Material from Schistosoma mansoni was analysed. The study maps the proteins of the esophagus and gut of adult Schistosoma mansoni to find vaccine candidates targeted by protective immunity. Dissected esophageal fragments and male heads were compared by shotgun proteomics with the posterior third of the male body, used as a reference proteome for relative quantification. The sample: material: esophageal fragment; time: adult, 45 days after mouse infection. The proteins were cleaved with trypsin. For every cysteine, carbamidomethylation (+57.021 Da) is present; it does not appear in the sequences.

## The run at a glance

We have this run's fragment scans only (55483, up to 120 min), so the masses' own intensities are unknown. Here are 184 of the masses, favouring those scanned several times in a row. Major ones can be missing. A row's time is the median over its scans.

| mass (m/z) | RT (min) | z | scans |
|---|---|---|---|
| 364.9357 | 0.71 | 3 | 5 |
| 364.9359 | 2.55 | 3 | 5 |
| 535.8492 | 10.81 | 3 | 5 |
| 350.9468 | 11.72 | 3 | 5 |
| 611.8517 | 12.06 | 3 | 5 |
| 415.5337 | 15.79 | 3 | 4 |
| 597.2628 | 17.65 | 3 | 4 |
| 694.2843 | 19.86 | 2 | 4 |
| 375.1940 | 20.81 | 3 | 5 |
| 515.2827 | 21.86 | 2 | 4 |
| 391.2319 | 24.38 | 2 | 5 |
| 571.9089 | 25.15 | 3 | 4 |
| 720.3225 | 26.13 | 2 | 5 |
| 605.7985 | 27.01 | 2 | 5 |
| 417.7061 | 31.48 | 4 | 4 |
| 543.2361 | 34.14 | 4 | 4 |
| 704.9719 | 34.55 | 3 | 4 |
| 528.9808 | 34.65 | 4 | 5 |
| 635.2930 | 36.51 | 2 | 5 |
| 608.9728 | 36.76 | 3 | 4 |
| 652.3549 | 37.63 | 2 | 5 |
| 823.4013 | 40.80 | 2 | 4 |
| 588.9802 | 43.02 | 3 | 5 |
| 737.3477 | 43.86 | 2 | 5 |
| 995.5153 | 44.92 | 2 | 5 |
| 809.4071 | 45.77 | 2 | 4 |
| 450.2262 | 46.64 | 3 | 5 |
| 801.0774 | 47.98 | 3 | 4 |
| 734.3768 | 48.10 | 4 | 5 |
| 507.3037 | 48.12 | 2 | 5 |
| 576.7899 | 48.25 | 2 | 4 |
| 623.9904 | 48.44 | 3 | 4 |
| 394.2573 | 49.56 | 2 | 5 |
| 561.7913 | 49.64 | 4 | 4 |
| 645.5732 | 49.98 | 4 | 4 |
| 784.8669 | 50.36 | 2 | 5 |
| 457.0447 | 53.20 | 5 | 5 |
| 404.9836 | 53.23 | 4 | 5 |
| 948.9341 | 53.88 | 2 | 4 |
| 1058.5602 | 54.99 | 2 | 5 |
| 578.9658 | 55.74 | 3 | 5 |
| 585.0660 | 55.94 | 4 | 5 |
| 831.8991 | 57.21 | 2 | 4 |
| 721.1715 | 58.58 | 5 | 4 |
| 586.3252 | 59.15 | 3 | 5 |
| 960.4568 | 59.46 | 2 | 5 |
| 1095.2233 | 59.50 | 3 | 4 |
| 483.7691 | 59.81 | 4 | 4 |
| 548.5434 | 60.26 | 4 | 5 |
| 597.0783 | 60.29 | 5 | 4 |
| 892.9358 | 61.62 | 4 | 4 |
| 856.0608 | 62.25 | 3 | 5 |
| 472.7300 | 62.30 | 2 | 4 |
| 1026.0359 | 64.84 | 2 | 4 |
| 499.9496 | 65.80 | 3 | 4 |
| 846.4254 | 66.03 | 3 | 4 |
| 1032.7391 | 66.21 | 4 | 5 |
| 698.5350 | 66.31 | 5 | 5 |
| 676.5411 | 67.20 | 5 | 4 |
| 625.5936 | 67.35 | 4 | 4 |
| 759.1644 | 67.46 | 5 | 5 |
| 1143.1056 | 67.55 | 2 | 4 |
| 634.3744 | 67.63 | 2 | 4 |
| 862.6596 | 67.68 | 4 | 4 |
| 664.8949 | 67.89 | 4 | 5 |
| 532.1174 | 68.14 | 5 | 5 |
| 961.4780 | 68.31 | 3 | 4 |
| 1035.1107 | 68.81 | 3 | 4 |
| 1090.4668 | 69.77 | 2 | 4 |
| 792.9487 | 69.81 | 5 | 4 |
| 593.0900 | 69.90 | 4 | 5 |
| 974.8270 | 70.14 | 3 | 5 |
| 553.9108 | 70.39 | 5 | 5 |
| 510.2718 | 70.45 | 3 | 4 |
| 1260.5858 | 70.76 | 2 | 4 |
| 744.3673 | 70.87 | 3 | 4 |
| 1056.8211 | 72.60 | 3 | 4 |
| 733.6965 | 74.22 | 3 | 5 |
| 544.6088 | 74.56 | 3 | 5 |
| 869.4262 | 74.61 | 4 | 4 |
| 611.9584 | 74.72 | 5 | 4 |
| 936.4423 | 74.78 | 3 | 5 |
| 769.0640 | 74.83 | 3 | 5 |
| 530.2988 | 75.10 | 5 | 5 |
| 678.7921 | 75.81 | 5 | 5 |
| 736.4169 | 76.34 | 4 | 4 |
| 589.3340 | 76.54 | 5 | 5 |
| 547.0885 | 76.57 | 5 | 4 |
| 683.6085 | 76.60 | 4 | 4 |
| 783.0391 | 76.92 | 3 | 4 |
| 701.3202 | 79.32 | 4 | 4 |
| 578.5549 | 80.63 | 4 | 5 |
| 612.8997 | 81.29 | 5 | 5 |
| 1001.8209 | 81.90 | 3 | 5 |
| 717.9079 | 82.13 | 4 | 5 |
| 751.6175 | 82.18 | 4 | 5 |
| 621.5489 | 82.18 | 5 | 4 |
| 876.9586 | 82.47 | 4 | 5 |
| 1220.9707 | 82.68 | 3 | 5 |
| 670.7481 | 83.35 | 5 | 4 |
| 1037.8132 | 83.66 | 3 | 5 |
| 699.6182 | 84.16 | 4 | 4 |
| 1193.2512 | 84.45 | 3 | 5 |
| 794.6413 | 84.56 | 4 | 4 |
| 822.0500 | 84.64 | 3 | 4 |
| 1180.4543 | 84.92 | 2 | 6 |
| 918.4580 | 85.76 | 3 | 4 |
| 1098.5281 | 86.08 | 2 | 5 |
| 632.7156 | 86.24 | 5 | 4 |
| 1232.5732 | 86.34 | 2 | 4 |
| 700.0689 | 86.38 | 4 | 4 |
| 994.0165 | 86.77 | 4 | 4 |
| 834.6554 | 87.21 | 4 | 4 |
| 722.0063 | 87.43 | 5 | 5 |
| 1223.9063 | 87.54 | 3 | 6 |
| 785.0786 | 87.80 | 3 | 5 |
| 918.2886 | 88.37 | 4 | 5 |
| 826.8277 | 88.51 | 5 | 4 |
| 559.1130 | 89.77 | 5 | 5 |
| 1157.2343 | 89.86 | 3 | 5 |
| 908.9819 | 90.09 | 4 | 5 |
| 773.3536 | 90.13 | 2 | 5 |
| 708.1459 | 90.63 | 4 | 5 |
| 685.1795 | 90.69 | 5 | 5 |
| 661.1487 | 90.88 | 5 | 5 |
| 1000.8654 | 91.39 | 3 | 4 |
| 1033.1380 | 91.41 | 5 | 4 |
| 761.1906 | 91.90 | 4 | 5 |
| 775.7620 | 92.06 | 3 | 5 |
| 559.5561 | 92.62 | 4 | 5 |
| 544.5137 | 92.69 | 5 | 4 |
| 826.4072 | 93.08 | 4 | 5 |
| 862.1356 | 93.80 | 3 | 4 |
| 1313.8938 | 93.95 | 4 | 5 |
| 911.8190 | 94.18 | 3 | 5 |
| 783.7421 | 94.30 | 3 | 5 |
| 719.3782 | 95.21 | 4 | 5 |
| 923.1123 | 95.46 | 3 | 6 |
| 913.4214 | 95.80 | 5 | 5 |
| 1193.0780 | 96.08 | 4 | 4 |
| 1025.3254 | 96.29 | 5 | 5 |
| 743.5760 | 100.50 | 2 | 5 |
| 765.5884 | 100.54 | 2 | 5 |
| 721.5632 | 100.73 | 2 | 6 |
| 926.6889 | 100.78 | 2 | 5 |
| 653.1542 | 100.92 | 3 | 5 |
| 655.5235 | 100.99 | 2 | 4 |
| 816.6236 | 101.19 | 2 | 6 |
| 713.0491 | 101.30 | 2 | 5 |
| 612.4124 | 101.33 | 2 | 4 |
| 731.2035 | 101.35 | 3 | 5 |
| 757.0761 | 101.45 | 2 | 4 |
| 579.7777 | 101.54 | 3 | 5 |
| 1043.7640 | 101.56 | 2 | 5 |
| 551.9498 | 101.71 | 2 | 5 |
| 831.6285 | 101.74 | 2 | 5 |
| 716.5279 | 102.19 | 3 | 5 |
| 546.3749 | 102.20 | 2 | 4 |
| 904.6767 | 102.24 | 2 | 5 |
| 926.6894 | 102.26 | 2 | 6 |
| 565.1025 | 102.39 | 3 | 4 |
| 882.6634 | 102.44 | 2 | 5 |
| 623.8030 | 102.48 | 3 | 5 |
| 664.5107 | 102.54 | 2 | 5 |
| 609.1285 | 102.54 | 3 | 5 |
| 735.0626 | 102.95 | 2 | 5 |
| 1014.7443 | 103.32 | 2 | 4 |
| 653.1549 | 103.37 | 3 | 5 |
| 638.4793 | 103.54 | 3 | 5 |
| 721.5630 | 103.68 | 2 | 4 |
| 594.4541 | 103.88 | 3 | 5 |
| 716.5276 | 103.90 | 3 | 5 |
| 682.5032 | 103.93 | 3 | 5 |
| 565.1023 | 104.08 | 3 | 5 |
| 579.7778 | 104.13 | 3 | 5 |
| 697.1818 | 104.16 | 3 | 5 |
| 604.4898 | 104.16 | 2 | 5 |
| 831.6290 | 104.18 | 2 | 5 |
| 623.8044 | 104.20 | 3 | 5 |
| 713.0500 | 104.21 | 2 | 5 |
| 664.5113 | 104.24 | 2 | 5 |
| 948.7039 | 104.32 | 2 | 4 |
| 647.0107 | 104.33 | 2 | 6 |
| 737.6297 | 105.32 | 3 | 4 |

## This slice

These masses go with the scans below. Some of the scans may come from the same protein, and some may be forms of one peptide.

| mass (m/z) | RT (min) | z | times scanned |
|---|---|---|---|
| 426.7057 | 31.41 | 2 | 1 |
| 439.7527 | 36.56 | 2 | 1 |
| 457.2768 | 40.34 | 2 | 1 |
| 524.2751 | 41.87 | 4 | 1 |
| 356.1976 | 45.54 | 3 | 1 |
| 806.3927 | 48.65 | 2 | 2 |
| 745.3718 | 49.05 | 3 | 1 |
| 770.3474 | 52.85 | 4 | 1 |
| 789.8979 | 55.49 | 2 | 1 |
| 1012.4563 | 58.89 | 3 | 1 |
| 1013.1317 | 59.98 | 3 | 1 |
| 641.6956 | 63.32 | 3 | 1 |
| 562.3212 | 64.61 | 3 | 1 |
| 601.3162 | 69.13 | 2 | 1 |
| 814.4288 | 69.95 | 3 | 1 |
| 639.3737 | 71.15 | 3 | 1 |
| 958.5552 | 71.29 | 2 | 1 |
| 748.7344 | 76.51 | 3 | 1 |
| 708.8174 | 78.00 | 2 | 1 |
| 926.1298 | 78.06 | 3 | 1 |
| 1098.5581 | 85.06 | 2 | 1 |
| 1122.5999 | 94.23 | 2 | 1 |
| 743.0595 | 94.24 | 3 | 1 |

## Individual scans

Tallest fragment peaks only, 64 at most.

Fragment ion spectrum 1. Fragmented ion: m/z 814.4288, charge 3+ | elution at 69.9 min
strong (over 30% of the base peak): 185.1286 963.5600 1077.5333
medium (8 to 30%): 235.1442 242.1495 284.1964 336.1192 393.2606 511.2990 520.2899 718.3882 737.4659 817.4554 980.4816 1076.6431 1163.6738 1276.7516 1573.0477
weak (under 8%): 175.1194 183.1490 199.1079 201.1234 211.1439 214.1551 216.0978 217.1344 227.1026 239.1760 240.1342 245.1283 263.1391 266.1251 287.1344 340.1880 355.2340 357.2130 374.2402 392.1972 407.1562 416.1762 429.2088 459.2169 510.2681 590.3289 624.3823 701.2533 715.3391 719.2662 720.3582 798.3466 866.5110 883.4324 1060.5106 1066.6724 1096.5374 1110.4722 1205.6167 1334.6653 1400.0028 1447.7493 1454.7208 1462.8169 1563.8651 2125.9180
Putative peptide: LAVYGDMGATDALSLPELIHQVK [99%]
From: Purple acid phosphatase (A0A3Q0KN95)
Assignments: 963.5600 -> y8, 185.1286 -> b2, 1163.6738 -> y10, 511.2990 -> y4, 1076.6431 -> y9, 336.1192 -> internal YGD, 284.1964 -> b3, 737.4659 -> y6, 1276.7516 -> y11, 718.3882 -> internal PELIHQ, 235.1442 -> internal VY-CO, 1462.8169 -> y13, 624.3823 -> y5, 266.1251 -> internal HQ, 1563.8651 -> y14, 590.3289 -> internal PELIH, 866.5110 -> y7, 357.2130 -> y3-NH3, 227.1026 -> internal PE, 201.1234 -> internal LS, 183.1490 -> internal LP-CO, 340.1880 -> internal LPE, 263.1391 -> internal VY, 211.1439 -> internal LP, 374.2402 -> y3, 199.1079 -> internal PE-CO

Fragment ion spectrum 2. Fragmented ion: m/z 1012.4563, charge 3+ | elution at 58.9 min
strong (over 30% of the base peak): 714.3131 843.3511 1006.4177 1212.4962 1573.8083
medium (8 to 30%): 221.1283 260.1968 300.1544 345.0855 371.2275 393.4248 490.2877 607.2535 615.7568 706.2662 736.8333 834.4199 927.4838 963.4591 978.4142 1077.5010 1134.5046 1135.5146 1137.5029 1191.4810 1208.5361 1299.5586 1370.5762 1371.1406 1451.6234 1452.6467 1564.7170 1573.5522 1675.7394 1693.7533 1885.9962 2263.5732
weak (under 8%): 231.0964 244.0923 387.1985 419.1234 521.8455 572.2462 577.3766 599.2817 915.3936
Putative peptide: M(+15.99)NE(-18.01)LIDEYHSIQLNEMNETNETELK [50%]; alternatively M(+15.99)NELID(-18.01)EYHSIQLNEMNETNETELK [30%]; alternatively M(+15.99)NELIDE(-18.01)YHSIQLNEMNETNETELK [5%]
From: Putative vacuolar protein sorting 26, vps26 (A0A3Q0KV65)
Assignments for the first candidate: 1006.4177 -> b8, 1212.4962 -> b10-H2O, 843.3511 -> b7, 714.3131 -> b6, 834.4199 -> y7, 607.2535 -> b10-NH3 2+, 1077.5010 -> y9, 1451.6234 -> y12, 1675.7394 -> y14-NH3, 260.1968 -> y2, 615.7568 -> b10 2+, 1564.7170 -> y13, 371.2275 -> y3-H2O, 1208.5361 -> y10, 963.4591 -> y8, 490.2877 -> y4, 599.2817 -> b5, 572.2462 -> b9 2+, 244.0923 -> internal NE, 231.0964 -> internal ET

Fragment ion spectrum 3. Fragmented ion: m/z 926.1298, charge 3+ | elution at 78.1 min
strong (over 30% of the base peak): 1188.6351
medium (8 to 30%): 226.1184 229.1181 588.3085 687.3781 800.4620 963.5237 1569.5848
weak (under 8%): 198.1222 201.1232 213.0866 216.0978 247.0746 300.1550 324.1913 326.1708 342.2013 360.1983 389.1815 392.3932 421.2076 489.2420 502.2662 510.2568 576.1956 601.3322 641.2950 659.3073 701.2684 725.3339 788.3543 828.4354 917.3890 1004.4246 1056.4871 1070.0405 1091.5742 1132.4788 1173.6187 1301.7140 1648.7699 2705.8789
Putative peptide: EVLADMEESQLETLPQYLVVEANR [99%]
From: HECT-type E3 ubiquitin transferase (A0A3Q0KSC8)
Assignments: 1188.6351 -> y10, 963.5237 -> y8, 226.1184 -> internal PQ, 687.3781 -> y6, 588.3085 -> y5, 800.4620 -> y7, 229.1181 -> b2, 389.1815 -> internal PQY, 201.1232 -> a2, 489.2420 -> y4, 360.1983 -> y3, 324.1913 -> b3-H2O, 502.2662 -> internal LPQY, 300.1550 -> internal LAD, 510.2568 -> b5-H2O, 1301.7140 -> y11, 917.3890 -> b8, 1091.5742 -> y9, 216.0978 -> internal SQ, 641.2950 -> b6-H2O, 601.3322 -> internal PQYLV, 659.3073 -> b6, 1132.4788 -> b10, 247.0746 -> internal DM, 198.1222 -> internal PQ-CO, 342.2013 -> b3, 1004.4246 -> b9, 788.3543 -> b7

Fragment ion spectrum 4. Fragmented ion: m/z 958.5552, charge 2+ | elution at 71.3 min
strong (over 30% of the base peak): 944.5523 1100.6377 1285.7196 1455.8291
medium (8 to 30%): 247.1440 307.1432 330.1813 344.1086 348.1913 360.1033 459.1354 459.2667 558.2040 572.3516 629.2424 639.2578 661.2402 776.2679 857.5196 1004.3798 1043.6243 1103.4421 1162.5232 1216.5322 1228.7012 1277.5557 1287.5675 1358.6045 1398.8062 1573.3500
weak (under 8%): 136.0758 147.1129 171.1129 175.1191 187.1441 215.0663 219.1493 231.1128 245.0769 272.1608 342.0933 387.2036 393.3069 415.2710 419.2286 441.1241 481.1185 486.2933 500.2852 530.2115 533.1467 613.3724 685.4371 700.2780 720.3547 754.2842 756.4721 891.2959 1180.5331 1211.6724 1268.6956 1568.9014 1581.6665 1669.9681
Putative peptide: VFTIGLGQGVSTALIGGVAR [99%]
From: Putative vacuolar protein sorting 26, vps26 (A0A3Q0KV65)
Assignments: 1285.7196 -> y14, 1455.8291 -> y16, 1100.6377 -> y12, 944.5523 -> y10, 1228.7012 -> y13, 1398.8062 -> y15, 459.2667 -> y5, 1043.6243 -> y11, 330.1813 -> b3-H2O, 348.1913 -> b3, 857.5196 -> y9, 247.1440 -> b2, 572.3516 -> y6, 685.4371 -> y7, 1268.6956 -> y14-NH3, 219.1493 -> a2, 500.2852 -> b5-H2O, 756.4721 -> y8, 175.1191 -> y1, 272.1608 -> internal TIG, 1211.6724 -> y13-NH3, 613.3724 -> b6-H2O, 1568.9014 -> y17, 171.1129 -> internal IG, 1669.9681 -> y18, 419.2286 -> internal FTIG

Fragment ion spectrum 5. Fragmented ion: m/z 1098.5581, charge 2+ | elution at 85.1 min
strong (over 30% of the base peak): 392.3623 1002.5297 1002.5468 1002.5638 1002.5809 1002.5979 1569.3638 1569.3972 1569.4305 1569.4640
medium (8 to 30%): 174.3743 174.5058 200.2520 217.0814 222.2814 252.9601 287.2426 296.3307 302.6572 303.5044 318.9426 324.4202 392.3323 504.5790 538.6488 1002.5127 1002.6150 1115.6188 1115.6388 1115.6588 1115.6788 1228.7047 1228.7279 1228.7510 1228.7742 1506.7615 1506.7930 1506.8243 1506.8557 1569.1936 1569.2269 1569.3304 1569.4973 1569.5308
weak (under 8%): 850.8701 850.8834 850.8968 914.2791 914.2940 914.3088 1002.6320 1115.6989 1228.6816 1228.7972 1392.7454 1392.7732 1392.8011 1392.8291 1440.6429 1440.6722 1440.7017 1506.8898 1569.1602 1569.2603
Putative peptide: GSSTGNWDYLLPAFTNLIAR [60%]
From: HECT-type E3 ubiquitin transferase (A0A3Q0KSC8), if the peptide is right
Assignments: 1002.5809 -> y9, 1115.6588 -> y10, 1228.7510 -> y11, 1506.8243 -> y13

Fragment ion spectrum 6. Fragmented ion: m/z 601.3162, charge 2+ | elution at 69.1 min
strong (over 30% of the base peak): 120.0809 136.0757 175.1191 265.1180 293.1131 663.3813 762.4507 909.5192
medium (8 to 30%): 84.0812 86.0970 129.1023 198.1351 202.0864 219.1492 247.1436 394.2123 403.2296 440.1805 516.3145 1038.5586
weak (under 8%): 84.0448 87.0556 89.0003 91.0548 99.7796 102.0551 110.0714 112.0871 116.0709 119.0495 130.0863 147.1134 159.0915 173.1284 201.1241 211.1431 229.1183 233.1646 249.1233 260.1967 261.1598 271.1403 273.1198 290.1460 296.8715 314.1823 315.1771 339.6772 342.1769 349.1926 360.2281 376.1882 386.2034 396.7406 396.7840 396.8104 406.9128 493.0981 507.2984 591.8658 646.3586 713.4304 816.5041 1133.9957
Putative peptide: YEFVFLIDR [99%]
From: Putative vacuolar protein sorting 26, vps26 (A0A3Q0KV65)
Assignments: 136.0757 -> imm(Y), 909.5192 -> y7, 663.3813 -> y5, 293.1131 -> b2, 265.1180 -> a2, 762.4507 -> y6, 120.0809 -> imm(F), 175.1191 -> y1, 516.3145 -> y4, 86.0970 -> imm(L/I), 1038.5586 -> y8, 219.1492 -> internal FV-CO, 440.1805 -> b3, 403.2296 -> y3, 394.2123 -> internal FVF, 247.1436 -> internal FV, 233.1646 -> internal FL-CO, 102.0551 -> imm(E), 273.1198 -> y2-NH3, 290.1460 -> y2, 261.1598 -> internal FL, 507.2984 -> internal FVFL, 386.2034 -> y3-NH3, 360.2281 -> internal VFL, 646.3586 -> y5-NH3, 376.1882 -> internal EFV, 84.0448 -> imm(E-H2O), 201.1241 -> internal ID-CO, 229.1183 -> internal ID, 112.0871 -> imm(R-NH3)

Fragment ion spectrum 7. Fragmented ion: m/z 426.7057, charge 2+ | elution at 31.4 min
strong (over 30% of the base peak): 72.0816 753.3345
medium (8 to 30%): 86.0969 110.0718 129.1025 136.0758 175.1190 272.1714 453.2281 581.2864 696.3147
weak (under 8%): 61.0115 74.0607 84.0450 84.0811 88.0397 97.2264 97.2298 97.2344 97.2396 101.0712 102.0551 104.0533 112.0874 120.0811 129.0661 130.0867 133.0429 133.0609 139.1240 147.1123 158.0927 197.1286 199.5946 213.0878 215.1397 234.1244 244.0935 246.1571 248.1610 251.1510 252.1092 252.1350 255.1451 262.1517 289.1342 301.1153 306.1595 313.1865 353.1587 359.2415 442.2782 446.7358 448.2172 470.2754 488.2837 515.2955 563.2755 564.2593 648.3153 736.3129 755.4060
Putative peptide: VGDQFMR [99%]
From: Purple acid phosphatase (A0A3Q0KN95)
Assignments: 72.0816 -> imm(V), 753.3345 -> y6, 581.2864 -> y4, 175.1190 -> y1, 129.1025 -> a2, 696.3147 -> y5, 453.2281 -> y3, 120.0811 -> imm(F), 84.0450 -> imm(Q-NH3), 564.2593 -> y4-NH3, 306.1595 -> y2, 101.0712 -> imm(Q), 158.0927 -> y1-NH3, 289.1342 -> y2-NH3, 104.0533 -> imm(M), 244.0935 -> internal DQ, 112.0874 -> imm(R-NH3), 301.1153 -> internal GDQ, 88.0397 -> imm(D), 736.3129 -> y6-NH3, 563.2755 -> y4-H2O

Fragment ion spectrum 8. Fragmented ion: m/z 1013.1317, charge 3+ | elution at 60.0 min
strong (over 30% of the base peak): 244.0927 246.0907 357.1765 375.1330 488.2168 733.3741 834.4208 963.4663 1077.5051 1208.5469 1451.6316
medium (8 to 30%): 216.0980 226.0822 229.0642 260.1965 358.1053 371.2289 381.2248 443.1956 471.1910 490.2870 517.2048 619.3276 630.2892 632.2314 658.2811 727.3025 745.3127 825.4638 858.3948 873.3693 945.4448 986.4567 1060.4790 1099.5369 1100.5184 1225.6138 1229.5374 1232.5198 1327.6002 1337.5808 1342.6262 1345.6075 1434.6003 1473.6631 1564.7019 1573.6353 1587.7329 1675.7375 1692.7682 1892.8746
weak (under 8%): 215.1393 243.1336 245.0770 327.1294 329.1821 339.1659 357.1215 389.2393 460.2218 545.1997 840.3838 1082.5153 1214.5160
Putative peptide: MNELIDEYHSIQLNEMNETNETELK [99%]
From: Putative vacuolar protein sorting 26, vps26 (A0A3Q0KV65)
Assignments: 375.1330 -> b3, 1077.5051 -> y9, 246.0907 -> b2, 1208.5469 -> y10, 1451.6316 -> y12, 244.0927 -> internal NE, 834.4208 -> y7, 357.1765 -> internal NEL, 963.4663 -> y8, 488.2168 -> b4, 733.3741 -> y6, 1337.5808 -> y11, 490.2870 -> y4, 1473.6631 -> b12, 260.1965 -> y2, 229.0642 -> b2-NH3, 1564.7019 -> y13, 1892.8746 -> y16, 358.1053 -> b3-NH3, 226.0822 -> internal NE-H2O, 1675.7375 -> y14-NH3, 1327.6002 -> b11-H2O, 1345.6075 -> b11, 471.1910 -> b4-NH3, 619.3276 -> y5, 1232.5198 -> b10, 1692.7682 -> y14, 371.2289 -> y3-H2O, 945.4448 -> y8-H2O, 216.0980 -> internal TN, 517.2048 -> internal EYHS, 1060.4790 -> y9-NH3, 1434.6003 -> y12-NH3, 339.1659 -> internal NEL-H2O, 460.2218 -> a4, 1214.5160 -> b10-H2O, 245.0770 -> internal DE, 545.1997 -> internal DEYH, 215.1393 -> internal EL-CO, 243.1336 -> internal EL, 357.1215 -> b3-H2O, 329.1821 -> internal SIQ, 389.2393 -> y3

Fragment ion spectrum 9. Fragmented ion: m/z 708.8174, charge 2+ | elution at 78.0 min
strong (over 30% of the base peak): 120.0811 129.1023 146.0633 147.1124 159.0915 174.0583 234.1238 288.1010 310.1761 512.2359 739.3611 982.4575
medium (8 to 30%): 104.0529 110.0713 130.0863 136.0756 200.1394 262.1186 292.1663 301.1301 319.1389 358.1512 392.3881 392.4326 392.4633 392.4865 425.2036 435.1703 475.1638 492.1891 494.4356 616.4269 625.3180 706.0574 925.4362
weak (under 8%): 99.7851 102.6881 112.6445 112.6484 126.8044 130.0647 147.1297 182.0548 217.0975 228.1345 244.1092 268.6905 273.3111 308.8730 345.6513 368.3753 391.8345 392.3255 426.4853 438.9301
Putative peptide: (+42.01)-MNFGWNISDYK [99%]
From: Putative vacuolar protein sorting 26, vps26 (A0A3Q0KV65)
Assignments: 174.0583 -> b1, 982.4575 -> y8, 512.2359 -> y4, 288.1010 -> b2, 120.0811 -> imm(F), 310.1761 -> y2, 146.0633 -> a1, 129.1023 -> y1-H2O, 234.1238 -> internal NF-CO, 159.0915 -> imm(W), 147.1124 -> y1, 739.3611 -> y6, 925.4362 -> y7, 104.0529 -> imm(M), 130.0863 -> y1-NH3, 136.0756 -> imm(Y), 435.1703 -> b3, 358.1512 -> internal GWN, 200.1394 -> internal NI-CO, 262.1186 -> internal NF, 475.1638 -> b4-NH3, 301.1301 -> internal WN, 292.1663 -> y2-H2O, 492.1891 -> b4, 625.3180 -> y5, 425.2036 -> y3, 319.1389 -> internal NFG, 228.1345 -> internal NI, 244.1092 -> internal GW

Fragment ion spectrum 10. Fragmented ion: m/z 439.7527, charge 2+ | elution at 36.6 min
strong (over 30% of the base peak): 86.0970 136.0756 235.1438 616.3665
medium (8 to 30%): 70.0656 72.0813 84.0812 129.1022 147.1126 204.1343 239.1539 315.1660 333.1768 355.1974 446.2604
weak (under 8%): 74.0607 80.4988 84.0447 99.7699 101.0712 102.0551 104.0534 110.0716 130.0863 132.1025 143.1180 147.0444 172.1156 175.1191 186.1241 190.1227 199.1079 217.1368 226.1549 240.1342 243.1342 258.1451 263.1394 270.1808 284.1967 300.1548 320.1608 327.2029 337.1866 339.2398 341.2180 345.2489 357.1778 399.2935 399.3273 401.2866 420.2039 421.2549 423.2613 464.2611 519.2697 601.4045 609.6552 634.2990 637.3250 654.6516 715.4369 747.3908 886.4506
Putative peptide: YVGLIEGK [99%]
From: Putative vacuolar protein sorting 26, vps26 (A0A3Q0KV65)
Assignments: 136.0756 -> imm(Y), 235.1438 -> a2, 86.0970 -> imm(L/I), 616.3665 -> y6, 72.0813 -> imm(V), 129.1022 -> y1-H2O, 84.0812 -> imm(K-NH3), 315.1660 -> y3-H2O, 204.1343 -> y2, 333.1768 -> y3, 147.1126 -> y1, 446.2604 -> y4, 284.1967 -> internal GLI, 263.1394 -> b2, 84.0447 -> imm(E-H2O), 243.1342 -> internal IE, 130.0863 -> y1-NH3, 270.1808 -> internal VGL, 186.1241 -> y2-H2O, 320.1608 -> b3, 102.0551 -> imm(E), 715.4369 -> y7, 300.1548 -> internal IEG

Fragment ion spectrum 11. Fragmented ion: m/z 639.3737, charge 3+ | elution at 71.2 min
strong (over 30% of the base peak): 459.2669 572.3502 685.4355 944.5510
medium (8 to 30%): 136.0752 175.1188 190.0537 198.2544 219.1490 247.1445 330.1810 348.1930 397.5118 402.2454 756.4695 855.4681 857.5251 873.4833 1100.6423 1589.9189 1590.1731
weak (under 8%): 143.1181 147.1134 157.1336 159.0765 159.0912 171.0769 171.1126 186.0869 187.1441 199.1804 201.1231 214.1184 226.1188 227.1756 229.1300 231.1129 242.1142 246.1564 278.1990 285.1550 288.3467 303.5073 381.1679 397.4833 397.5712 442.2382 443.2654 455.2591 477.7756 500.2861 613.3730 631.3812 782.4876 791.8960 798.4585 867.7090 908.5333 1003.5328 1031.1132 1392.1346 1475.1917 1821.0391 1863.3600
Same neutral mass as scan 4, at another charge and at about the same time. Shared peaks include that scan's y1, y5, y6, y7, y8, y9, y10 and y12.
Putative peptide: VFTIGLGQGVSTALIGGVAR [99%]
From: Putative vacuolar protein sorting 26, vps26 (A0A3Q0KV65)
Assignments: 459.2669 -> y5, 572.3502 -> y6, 944.5510 -> y10, 685.4355 -> y7, 756.4695 -> y8, 402.2454 -> y4, 219.1490 -> a2, 857.5251 -> y9, 330.1810 -> b3-H2O, 175.1188 -> y1, 247.1445 -> b2, 855.4681 -> b9-H2O, 348.1930 -> b3, 873.4833 -> b9, 1100.6423 -> y12, 613.3730 -> b6-H2O, 631.3812 -> b6, 171.1126 -> internal IG, 443.2654 -> b4-H2O, 186.0869 -> internal GQ, 798.4585 -> b8-H2O, 143.1181 -> internal IG-CO, 500.2861 -> b5-H2O, 442.2382 -> y5-NH3, 214.1184 -> internal GGV, 246.1564 -> y2, 285.1550 -> internal QGV, 199.1804 -> internal LI-CO, 227.1756 -> internal LI

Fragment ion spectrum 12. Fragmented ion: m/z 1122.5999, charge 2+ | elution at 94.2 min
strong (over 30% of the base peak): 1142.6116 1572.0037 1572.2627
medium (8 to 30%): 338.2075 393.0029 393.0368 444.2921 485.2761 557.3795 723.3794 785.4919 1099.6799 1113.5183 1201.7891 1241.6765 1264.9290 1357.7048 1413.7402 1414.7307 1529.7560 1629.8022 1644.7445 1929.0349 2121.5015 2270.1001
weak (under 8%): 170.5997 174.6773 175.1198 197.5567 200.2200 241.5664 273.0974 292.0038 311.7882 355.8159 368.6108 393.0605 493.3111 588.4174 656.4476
Putative peptide: QIIFLTDGDVGNADEVIGLVR [90%]
From: Putative vacuolar protein sorting 26, vps26 (A0A3Q0KV65)
Assignments: 1142.6116 -> y11, 485.2761 -> b4-NH3, 1241.6765 -> y12, 338.2075 -> b3-NH3, 1629.8022 -> y16, 1413.7402 -> y14, 557.3795 -> y5, 785.4919 -> y7, 444.2921 -> y4, 656.4476 -> y6, 175.1198 -> y1

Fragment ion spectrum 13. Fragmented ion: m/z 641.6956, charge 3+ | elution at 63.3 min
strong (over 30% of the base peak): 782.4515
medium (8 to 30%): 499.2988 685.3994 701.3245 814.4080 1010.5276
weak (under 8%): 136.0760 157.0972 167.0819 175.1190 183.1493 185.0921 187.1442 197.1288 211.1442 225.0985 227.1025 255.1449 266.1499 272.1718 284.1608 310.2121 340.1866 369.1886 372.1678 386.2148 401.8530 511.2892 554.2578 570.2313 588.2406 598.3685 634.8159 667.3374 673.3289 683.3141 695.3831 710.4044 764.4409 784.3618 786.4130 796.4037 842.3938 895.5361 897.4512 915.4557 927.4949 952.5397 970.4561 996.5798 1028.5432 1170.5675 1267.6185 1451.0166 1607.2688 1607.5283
Putative peptide: FSHSEIILTLPSVINPR [99%]
From: Putative vacuolar protein sorting 26, vps26 (A0A3Q0KV65)
Assignments: 782.4515 -> y7, 685.3994 -> y6, 701.3245 -> b6, 814.4080 -> b7, 1010.5276 -> b9-H2O, 499.2988 -> y4, 598.3685 -> y5, 588.2406 -> b5, 183.1493 -> internal LP-CO, 255.1449 -> y2-NH3, 927.4949 -> b8, 185.0921 -> internal PS, 211.1442 -> internal LP, 272.1718 -> y2, 683.3141 -> b6-H2O, 167.0819 -> internal PS-H2O, 157.0972 -> internal PS-CO, 764.4409 -> y7-H2O, 175.1190 -> y1, 386.2148 -> y3, 895.5361 -> y8, 570.2313 -> b5-H2O, 284.1608 -> internal PSV, 786.4130 -> a7, 369.1886 -> y3-NH3, 996.5798 -> y9, 1028.5432 -> b9, 372.1678 -> b3, 673.3289 -> a6, 266.1499 -> internal PSV-H2O, 511.2892 -> internal PSVIN, 225.0985 -> internal SH, 796.4037 -> b7-H2O
Looks chimeric with: LKEPELLEPIMPSIQQCLEHR/4 at m/z 640.84, with 710.4044 -> b6, 842.3938 -> y6, 952.5397 -> b8, 970.4561 -> y7, 1170.5675 -> y9, 1267.6185 -> y10

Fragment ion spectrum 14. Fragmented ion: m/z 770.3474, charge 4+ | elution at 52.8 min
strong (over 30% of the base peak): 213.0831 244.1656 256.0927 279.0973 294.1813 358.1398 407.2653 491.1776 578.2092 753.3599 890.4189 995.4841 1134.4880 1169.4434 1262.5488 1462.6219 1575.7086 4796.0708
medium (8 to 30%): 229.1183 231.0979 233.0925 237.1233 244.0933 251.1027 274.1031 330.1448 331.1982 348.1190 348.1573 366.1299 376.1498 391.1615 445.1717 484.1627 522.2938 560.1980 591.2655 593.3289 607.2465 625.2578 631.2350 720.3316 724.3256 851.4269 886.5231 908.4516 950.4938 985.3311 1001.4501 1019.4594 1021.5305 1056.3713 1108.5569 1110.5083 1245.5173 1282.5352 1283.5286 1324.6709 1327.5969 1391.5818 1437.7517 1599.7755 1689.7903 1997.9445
Putative peptide: ETYDSAVEEGHTAILAEQDEHCADLFK [99%]
From: Putative vacuolar protein sorting 26, vps26 (A0A3Q0KV65)
Assignments: 1462.6219 -> y12, 753.3599 -> y6, 279.0973 -> internal YD, 890.4189 -> y7, 294.1813 -> y2, 1575.7086 -> y13, 1134.4880 -> y9, 407.2653 -> y3, 1262.5488 -> y10, 256.0927 -> internal DSA-H2O, 491.1776 -> b4-H2O, 578.2092 -> b5-H2O, 348.1190 -> internal YDS-H2O, 1391.5818 -> y11, 1019.4594 -> y8, 376.1498 -> b3-H2O, 274.1031 -> internal DSA, 231.0979 -> b2, 1245.5173 -> y10-NH3, 366.1299 -> internal YDS, 593.3289 -> y5, 522.2938 -> y4, 251.1027 -> internal YD-CO, 1997.9445 -> y17, 229.1183 -> internal VE, 484.1627 -> internal HCAD, 244.0933 -> internal QD, 1001.4501 -> y8-H2O
Looks chimeric with: SPQGMNEEIDADHTVELLSPK/3 at m/z 770.70, with 244.1656 -> y2, 331.1982 -> y3, 886.5231 -> y8, 1324.6709 -> y12, 1437.7517 -> y13

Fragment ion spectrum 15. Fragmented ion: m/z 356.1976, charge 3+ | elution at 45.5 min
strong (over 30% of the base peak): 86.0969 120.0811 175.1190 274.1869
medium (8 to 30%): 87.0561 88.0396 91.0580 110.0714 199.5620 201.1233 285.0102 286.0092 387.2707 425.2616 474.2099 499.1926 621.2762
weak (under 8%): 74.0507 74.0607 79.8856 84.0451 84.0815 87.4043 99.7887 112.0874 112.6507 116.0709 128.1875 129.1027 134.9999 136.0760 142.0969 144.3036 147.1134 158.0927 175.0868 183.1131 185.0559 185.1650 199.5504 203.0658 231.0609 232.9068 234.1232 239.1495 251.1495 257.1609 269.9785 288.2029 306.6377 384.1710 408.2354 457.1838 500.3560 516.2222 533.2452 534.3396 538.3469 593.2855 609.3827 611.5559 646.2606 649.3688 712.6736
Putative peptide: NFRDFIVR [99%]
From: SBF2 domain-containing protein (G4M0L4)
Assignments: 86.0969 -> imm(L/I), 274.1869 -> y2, 120.0811 -> imm(F), 175.1190 -> y1, 387.2707 -> y3, 88.0396 -> imm(D), 87.0561 -> a1, 158.0927 -> y1-NH3, 257.1609 -> y2-NH3, 534.3396 -> y4, 516.2222 -> b4-NH3, 533.2452 -> b4, 649.3688 -> y5, 112.0874 -> imm(R-NH3), 234.1232 -> a2

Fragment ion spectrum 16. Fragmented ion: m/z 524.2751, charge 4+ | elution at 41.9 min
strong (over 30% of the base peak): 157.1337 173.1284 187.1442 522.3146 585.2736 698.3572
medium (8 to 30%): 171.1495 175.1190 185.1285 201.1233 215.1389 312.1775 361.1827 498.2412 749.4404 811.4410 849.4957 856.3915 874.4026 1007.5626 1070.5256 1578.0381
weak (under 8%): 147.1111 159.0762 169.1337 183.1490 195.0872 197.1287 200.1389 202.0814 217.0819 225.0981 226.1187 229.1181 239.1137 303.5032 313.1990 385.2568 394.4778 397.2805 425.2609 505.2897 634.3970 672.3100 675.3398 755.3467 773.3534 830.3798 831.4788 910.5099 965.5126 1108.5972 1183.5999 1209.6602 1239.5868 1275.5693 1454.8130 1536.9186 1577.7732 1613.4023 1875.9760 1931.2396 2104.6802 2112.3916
Putative peptide: AISINDKLNCSENLPIHR [90%]
From: Putative vacuolar protein sorting 26, vps26 (A0A3Q0KV65)
Assignments: 522.3146 -> y4, 157.1337 -> a2, 175.1190 -> y1, 749.4404 -> y6, 185.1285 -> b2, 312.1775 -> y2, 965.5126 -> y8, 1239.5868 -> y10, 425.2609 -> y3, 1577.7732 -> y13-H2O, 505.2897 -> y4-NH3

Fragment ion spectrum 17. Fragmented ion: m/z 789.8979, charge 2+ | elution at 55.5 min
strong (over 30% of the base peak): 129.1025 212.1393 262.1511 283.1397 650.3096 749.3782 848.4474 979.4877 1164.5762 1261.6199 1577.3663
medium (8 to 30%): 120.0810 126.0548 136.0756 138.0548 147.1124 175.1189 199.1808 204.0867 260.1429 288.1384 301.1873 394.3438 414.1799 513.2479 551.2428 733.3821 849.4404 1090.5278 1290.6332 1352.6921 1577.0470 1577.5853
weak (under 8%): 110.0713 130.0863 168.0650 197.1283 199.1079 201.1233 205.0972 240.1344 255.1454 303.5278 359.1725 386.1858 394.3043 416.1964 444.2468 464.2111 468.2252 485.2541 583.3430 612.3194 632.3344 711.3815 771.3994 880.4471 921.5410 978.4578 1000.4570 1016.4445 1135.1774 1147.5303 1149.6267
Putative peptide: FGIPGQMVVVSSDSR [99%]
From: HECT-type E3 ubiquitin transferase (A0A3Q0KSC8)
Assignments: 1261.6199 -> y12, 749.3782 -> y7, 979.4877 -> y9, 262.1511 -> y2, 848.4474 -> y8, 283.1397 -> internal PGQ, 650.3096 -> y6, 1164.5762 -> y11, 120.0810 -> imm(F), 513.2479 -> internal PGQMV, 414.1799 -> internal PGQM, 551.2428 -> y5, 175.1189 -> y1, 1090.5278 -> y10-NH3, 205.0972 -> b2, 464.2111 -> y4, 416.1964 -> internal GQMV, 359.1725 -> internal QMV, 612.3194 -> internal PGQMVV

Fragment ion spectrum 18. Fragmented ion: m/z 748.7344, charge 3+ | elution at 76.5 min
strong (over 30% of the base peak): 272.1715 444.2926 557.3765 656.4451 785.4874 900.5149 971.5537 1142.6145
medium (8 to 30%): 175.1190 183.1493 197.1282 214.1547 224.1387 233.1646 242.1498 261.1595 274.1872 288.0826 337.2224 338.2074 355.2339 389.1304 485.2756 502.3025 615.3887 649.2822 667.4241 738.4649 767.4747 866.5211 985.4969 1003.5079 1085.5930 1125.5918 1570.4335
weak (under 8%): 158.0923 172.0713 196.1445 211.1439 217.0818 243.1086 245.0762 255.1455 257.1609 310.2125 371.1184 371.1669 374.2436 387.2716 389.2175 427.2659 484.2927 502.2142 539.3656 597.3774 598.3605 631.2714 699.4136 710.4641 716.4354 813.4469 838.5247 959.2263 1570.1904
Same neutral mass as scan 12, in a different charge state, but 18 min earlier. The peaks in common include that scan's y1, y4, y5, y6, y7 and y11.
Putative peptide: QIIFLTDGDVGNADEVIGLVR [99%]
From: Putative vacuolar protein sorting 26, vps26 (A0A3Q0KV65)
Assignments: 900.5149 -> y8, 1142.6145 -> y11, 557.3765 -> y5, 444.2926 -> y4, 785.4874 -> y7, 971.5537 -> y9, 656.4451 -> y6, 242.1498 -> b2, 1085.5930 -> y10, 985.4969 -> b9-H2O, 1003.5079 -> b9, 175.1190 -> y1, 214.1547 -> a2, 502.3025 -> b4, 355.2339 -> b3, 485.2756 -> b4-NH3, 1125.5918 -> y11-NH3, 615.3887 -> b5, 338.2074 -> b3-NH3, 261.1595 -> internal IF, 274.1872 -> y2, 767.4747 -> y7-H2O, 389.1304 -> internal TDGD, 233.1646 -> internal IF-CO, 337.2224 -> b3-H2O, 224.1387 -> b2-H2O, 288.0826 -> internal DGD, 158.0923 -> y1-NH3, 257.1609 -> y2-NH3, 245.0762 -> internal DE, 484.2927 -> b4-H2O, 387.2716 -> y3, 813.4469 -> b7-H2O, 427.2659 -> y4-NH3, 597.3774 -> b5-H2O, 172.0713 -> internal GN, 374.2436 -> internal IIF, 598.3605 -> b5-NH3, 716.4354 -> b6, 243.1086 -> internal GNA, 217.0818 -> internal TD, 699.4136 -> b6-NH3

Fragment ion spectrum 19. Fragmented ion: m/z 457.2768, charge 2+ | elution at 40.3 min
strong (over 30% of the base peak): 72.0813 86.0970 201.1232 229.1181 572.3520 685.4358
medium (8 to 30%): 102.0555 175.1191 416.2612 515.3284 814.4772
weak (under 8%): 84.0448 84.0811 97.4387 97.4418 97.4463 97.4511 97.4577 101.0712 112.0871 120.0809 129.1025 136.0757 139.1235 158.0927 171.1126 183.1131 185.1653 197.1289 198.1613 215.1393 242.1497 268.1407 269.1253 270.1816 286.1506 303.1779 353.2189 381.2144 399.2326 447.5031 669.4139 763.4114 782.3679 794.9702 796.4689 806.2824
Putative peptide: VEIGVLQR [99%]
From: Proteasome subunit alpha type (G4M183)
Assignments: 572.3520 -> y5, 685.4358 -> y6, 72.0813 -> imm(V), 201.1232 -> a2, 229.1181 -> b2, 86.0970 -> imm(L/I), 416.2612 -> y3, 814.4772 -> y7, 175.1191 -> y1, 515.3284 -> y4, 102.0555 -> imm(E), 286.1506 -> y2-NH3, 242.1497 -> internal LQ, 270.1816 -> internal IGV, 796.4689 -> y7-H2O, 303.1779 -> y2, 101.0712 -> imm(Q), 84.0448 -> imm(E-H2O), 171.1126 -> internal IG, 399.2326 -> y3-NH3, 158.0927 -> y1-NH3, 381.2144 -> b4-H2O, 112.0871 -> imm(R-NH3)

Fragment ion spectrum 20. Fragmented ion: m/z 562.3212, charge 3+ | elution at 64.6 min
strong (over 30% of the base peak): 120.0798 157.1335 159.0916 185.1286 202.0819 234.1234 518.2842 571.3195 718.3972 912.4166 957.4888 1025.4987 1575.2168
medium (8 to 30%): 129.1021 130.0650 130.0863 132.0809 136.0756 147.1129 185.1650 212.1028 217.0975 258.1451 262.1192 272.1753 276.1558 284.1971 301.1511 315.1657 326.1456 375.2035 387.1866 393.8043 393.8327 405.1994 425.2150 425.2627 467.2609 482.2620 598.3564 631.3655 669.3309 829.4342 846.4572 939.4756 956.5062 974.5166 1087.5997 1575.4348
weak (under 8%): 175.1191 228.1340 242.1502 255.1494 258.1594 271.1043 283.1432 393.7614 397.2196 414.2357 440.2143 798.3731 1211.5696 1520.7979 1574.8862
Putative peptide: ALVSNLLQQSLIEEK [99%]
From: SBF2 domain-containing protein (G4M0L4)
Assignments: 157.1335 -> a2, 957.4888 -> y8-NH3, 185.1286 -> b2, 718.3972 -> y6, 518.2842 -> y4, 387.1866 -> y3-H2O, 147.1129 -> y1, 598.3564 -> b6, 315.1657 -> internal SNL, 276.1558 -> y2, 129.1021 -> y1-H2O, 974.5166 -> y8, 405.1994 -> y3, 1087.5997 -> y9, 846.4572 -> y7, 258.1451 -> y2-H2O, 301.1511 -> internal VSN, 829.4342 -> y7-NH3, 130.0863 -> y1-NH3, 631.3655 -> y5, 284.1971 -> b3, 956.5062 -> y8-H2O, 467.2609 -> b5-H2O, 414.2357 -> internal LVSN
Looks chimeric with: NFLVWINEEDHIR/3 at m/z 562.29, with 175.1191 -> y1, 262.1192 -> b2, 375.2035 -> b3, 425.2627 -> y3, 669.3309 -> y5, 798.3731 -> y6, 912.4166 -> y7, 1025.4987 -> y8

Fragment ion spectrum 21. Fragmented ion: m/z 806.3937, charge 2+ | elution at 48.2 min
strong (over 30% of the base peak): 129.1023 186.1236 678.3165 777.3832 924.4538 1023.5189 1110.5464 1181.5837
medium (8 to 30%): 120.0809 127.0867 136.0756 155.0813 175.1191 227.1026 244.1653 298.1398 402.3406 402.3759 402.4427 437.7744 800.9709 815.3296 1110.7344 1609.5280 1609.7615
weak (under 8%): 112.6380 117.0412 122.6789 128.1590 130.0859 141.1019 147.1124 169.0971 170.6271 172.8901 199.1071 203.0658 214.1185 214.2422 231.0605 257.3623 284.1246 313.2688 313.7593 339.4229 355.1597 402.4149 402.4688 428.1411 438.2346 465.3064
Putative peptide: FGPEASVFVGGSNSTR [90%]
From: HECT-type E3 ubiquitin transferase (A0A3Q0KSC8)
Assignments: 924.4538 -> y9, 1110.5464 -> y11, 1181.5837 -> y12, 1023.5189 -> y10, 777.3832 -> y8, 678.3165 -> y7, 227.1026 -> internal PE, 120.0809 -> imm(F), 298.1398 -> internal PEA, 127.0867 -> internal GP-CO, 175.1191 -> y1, 155.0813 -> internal GP, 284.1246 -> internal GPE, 355.1597 -> internal GPEA, 214.1185 -> internal VGG, 199.1071 -> internal PE-CO

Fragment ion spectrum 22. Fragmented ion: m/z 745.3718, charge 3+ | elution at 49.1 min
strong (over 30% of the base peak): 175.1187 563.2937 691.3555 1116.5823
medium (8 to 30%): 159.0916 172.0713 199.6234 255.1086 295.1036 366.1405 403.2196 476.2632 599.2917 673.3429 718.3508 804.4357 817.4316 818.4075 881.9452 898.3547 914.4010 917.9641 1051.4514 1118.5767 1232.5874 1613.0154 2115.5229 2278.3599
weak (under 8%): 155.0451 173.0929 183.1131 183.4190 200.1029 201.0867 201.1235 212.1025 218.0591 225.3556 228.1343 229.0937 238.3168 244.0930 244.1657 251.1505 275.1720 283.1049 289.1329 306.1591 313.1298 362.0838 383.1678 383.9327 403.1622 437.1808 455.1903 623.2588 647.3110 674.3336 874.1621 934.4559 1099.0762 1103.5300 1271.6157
Putative peptide: AGNGTAEFVRDPSQLQSAVMR [90%]
From: Putative vacuolar protein sorting 26, vps26 (A0A3Q0KV65)
Assignments: 1116.5823 -> y10, 691.3555 -> y6, 563.2937 -> y5, 175.1187 -> y1, 804.4357 -> y7, 881.9452 -> y15 2+, 172.0713 -> internal GN, 817.4316 -> y14 2+, 599.2917 -> b12-H2O 2+, 476.2632 -> y4, 673.3429 -> y6-H2O, 283.1049 -> b4-NH3, 383.1678 -> b5-H2O, 455.1903 -> b6-NH3, 173.0929 -> internal TA, 674.3336 -> y6-NH3, 289.1329 -> y2-NH3, 306.1591 -> y2, 201.0867 -> internal AE, 229.0937 -> internal GNG

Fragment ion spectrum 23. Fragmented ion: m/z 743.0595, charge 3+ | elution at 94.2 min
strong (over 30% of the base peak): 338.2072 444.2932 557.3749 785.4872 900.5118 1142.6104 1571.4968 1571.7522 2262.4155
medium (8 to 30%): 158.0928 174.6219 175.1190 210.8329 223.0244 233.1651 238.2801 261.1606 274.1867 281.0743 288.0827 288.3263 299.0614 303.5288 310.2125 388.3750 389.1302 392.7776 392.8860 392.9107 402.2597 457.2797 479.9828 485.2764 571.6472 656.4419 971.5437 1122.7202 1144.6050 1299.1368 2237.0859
Relative to scan 18, the neutral mass is about 17.02 Da lighter. Shared peaks include that scan's y2, y4, y5, y6, y7, y8, y9 and y11. Moved by the same mass: scan 18's b3 to 338.2072, b4 to 485.2764.
Putative peptide: (-17.03)-QIIFLTDGDVGNADEVIGLVR [99%]
From: Putative vacuolar protein sorting 26, vps26 (A0A3Q0KV65)
Assignments: 1142.6104 -> y11, 557.3749 -> y5, 900.5118 -> y8, 444.2932 -> y4, 338.2072 -> b3, 785.4872 -> y7, 971.5437 -> y9, 310.2125 -> a3, 389.1302 -> internal TDGD, 485.2764 -> b4, 656.4419 -> y6, 233.1651 -> internal IF-CO, 288.0827 -> internal DGD, 457.2797 -> a4, 175.1190 -> y1, 274.1867 -> y2, 158.0928 -> y1-NH3, 261.1606 -> internal IF

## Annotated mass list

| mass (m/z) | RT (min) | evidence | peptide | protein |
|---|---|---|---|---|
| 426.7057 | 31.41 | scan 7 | VGDQFMR | Purple acid phosphatase (A0A3Q0KN95) |
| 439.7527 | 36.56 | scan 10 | YVGLIEGK | Putative vacuolar protein sorting 26, vps26 (A0A3Q0KV65) |
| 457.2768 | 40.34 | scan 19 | VEIGVLQR | Proteasome subunit alpha type (G4M183) |
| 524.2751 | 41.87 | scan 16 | AISINDKLNCSENLPIHR | Putative vacuolar protein sorting 26, vps26 (A0A3Q0KV65) |
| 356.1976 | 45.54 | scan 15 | NFRDFIVR | SBF2 domain-containing protein (G4M0L4) |
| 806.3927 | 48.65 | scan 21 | FGPEASVFVGGSNSTR | HECT-type E3 ubiquitin transferase (A0A3Q0KSC8) |
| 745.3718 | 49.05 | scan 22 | AGNGTAEFVRDPSQLQSAVMR | Putative vacuolar protein sorting 26, vps26 (A0A3Q0KV65) |
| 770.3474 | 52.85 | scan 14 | ETYDSAVEEGHTAILAEQDEHCADLFK | Putative vacuolar protein sorting 26, vps26 (A0A3Q0KV65) |
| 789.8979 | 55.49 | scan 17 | FGIPGQMVVVSSDSR | HECT-type E3 ubiquitin transferase (A0A3Q0KSC8) |
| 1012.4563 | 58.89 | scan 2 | M(+15.99)NE(-18.01)LIDEYHSIQLNEMNETNETELK (site uncertain) | Putative vacuolar protein sorting 26, vps26 (A0A3Q0KV65) |
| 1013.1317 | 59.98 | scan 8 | MNELIDEYHSIQLNEMNETNETELK | Putative vacuolar protein sorting 26, vps26 (A0A3Q0KV65) |
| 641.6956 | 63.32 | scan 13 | FSHSEIILTLPSVINPR | Putative vacuolar protein sorting 26, vps26 (A0A3Q0KV65) |
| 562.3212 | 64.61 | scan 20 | ALVSNLLQQSLIEEK | SBF2 domain-containing protein (G4M0L4) |
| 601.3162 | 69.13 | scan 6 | YEFVFLIDR | Putative vacuolar protein sorting 26, vps26 (A0A3Q0KV65) |
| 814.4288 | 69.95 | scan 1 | LAVYGDMGATDALSLPELIHQVK | Purple acid phosphatase (A0A3Q0KN95) |
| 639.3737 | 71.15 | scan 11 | VFTIGLGQGVSTALIGGVAR | Putative vacuolar protein sorting 26, vps26 (A0A3Q0KV65) |
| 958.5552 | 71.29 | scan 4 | VFTIGLGQGVSTALIGGVAR | Putative vacuolar protein sorting 26, vps26 (A0A3Q0KV65) |
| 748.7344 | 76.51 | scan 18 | QIIFLTDGDVGNADEVIGLVR | Putative vacuolar protein sorting 26, vps26 (A0A3Q0KV65) |
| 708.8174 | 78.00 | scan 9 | (+42.01)-MNFGWNISDYK | Putative vacuolar protein sorting 26, vps26 (A0A3Q0KV65) |
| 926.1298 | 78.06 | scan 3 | EVLADMEESQLETLPQYLVVEANR | HECT-type E3 ubiquitin transferase (A0A3Q0KSC8) |
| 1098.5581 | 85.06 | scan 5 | GSSTGNWDYLLPAFTNLIAR (uncertain) | HECT-type E3 ubiquitin transferase (A0A3Q0KSC8), if the peptide is right |
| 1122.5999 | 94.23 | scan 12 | QIIFLTDGDVGNADEVIGLVR | Putative vacuolar protein sorting 26, vps26 (A0A3Q0KV65) |
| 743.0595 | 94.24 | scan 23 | (-17.03)-QIIFLTDGDVGNADEVIGLVR | Putative vacuolar protein sorting 26, vps26 (A0A3Q0KV65) |

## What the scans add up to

- Scans 1 and 7: 2 peptides of Purple acid phosphatase (A0A3Q0KN95). These scans cover residues 132-154 and 179-185 of its 465 residues.
- Scans 2, 4, 6, 8, 9, 10, 11, 12, 13, 14, 16, 18, 22 and 23: 10 peptides of Putative vacuolar protein sorting 26, vps26 (A0A3Q0KV65). These scans cover residues 1-11, 93-119, 137-144, 153-169, 295-303, 395-415, 423-463, 550-567 and 574-598 of its 828 residues.
- Scans 3, 17 and 21: 3 peptides of HECT-type E3 ubiquitin transferase (A0A3Q0KSC8). These scans cover residues 2921-2936, 3569-3592 and 4248-4262 of its 4895 residues. Scan 5 may belong here too.
- Scans 15 and 20: 2 peptides of SBF2 domain-containing protein (G4M0L4). These scans cover residues 143-157 and 161-168 of its 357 residues.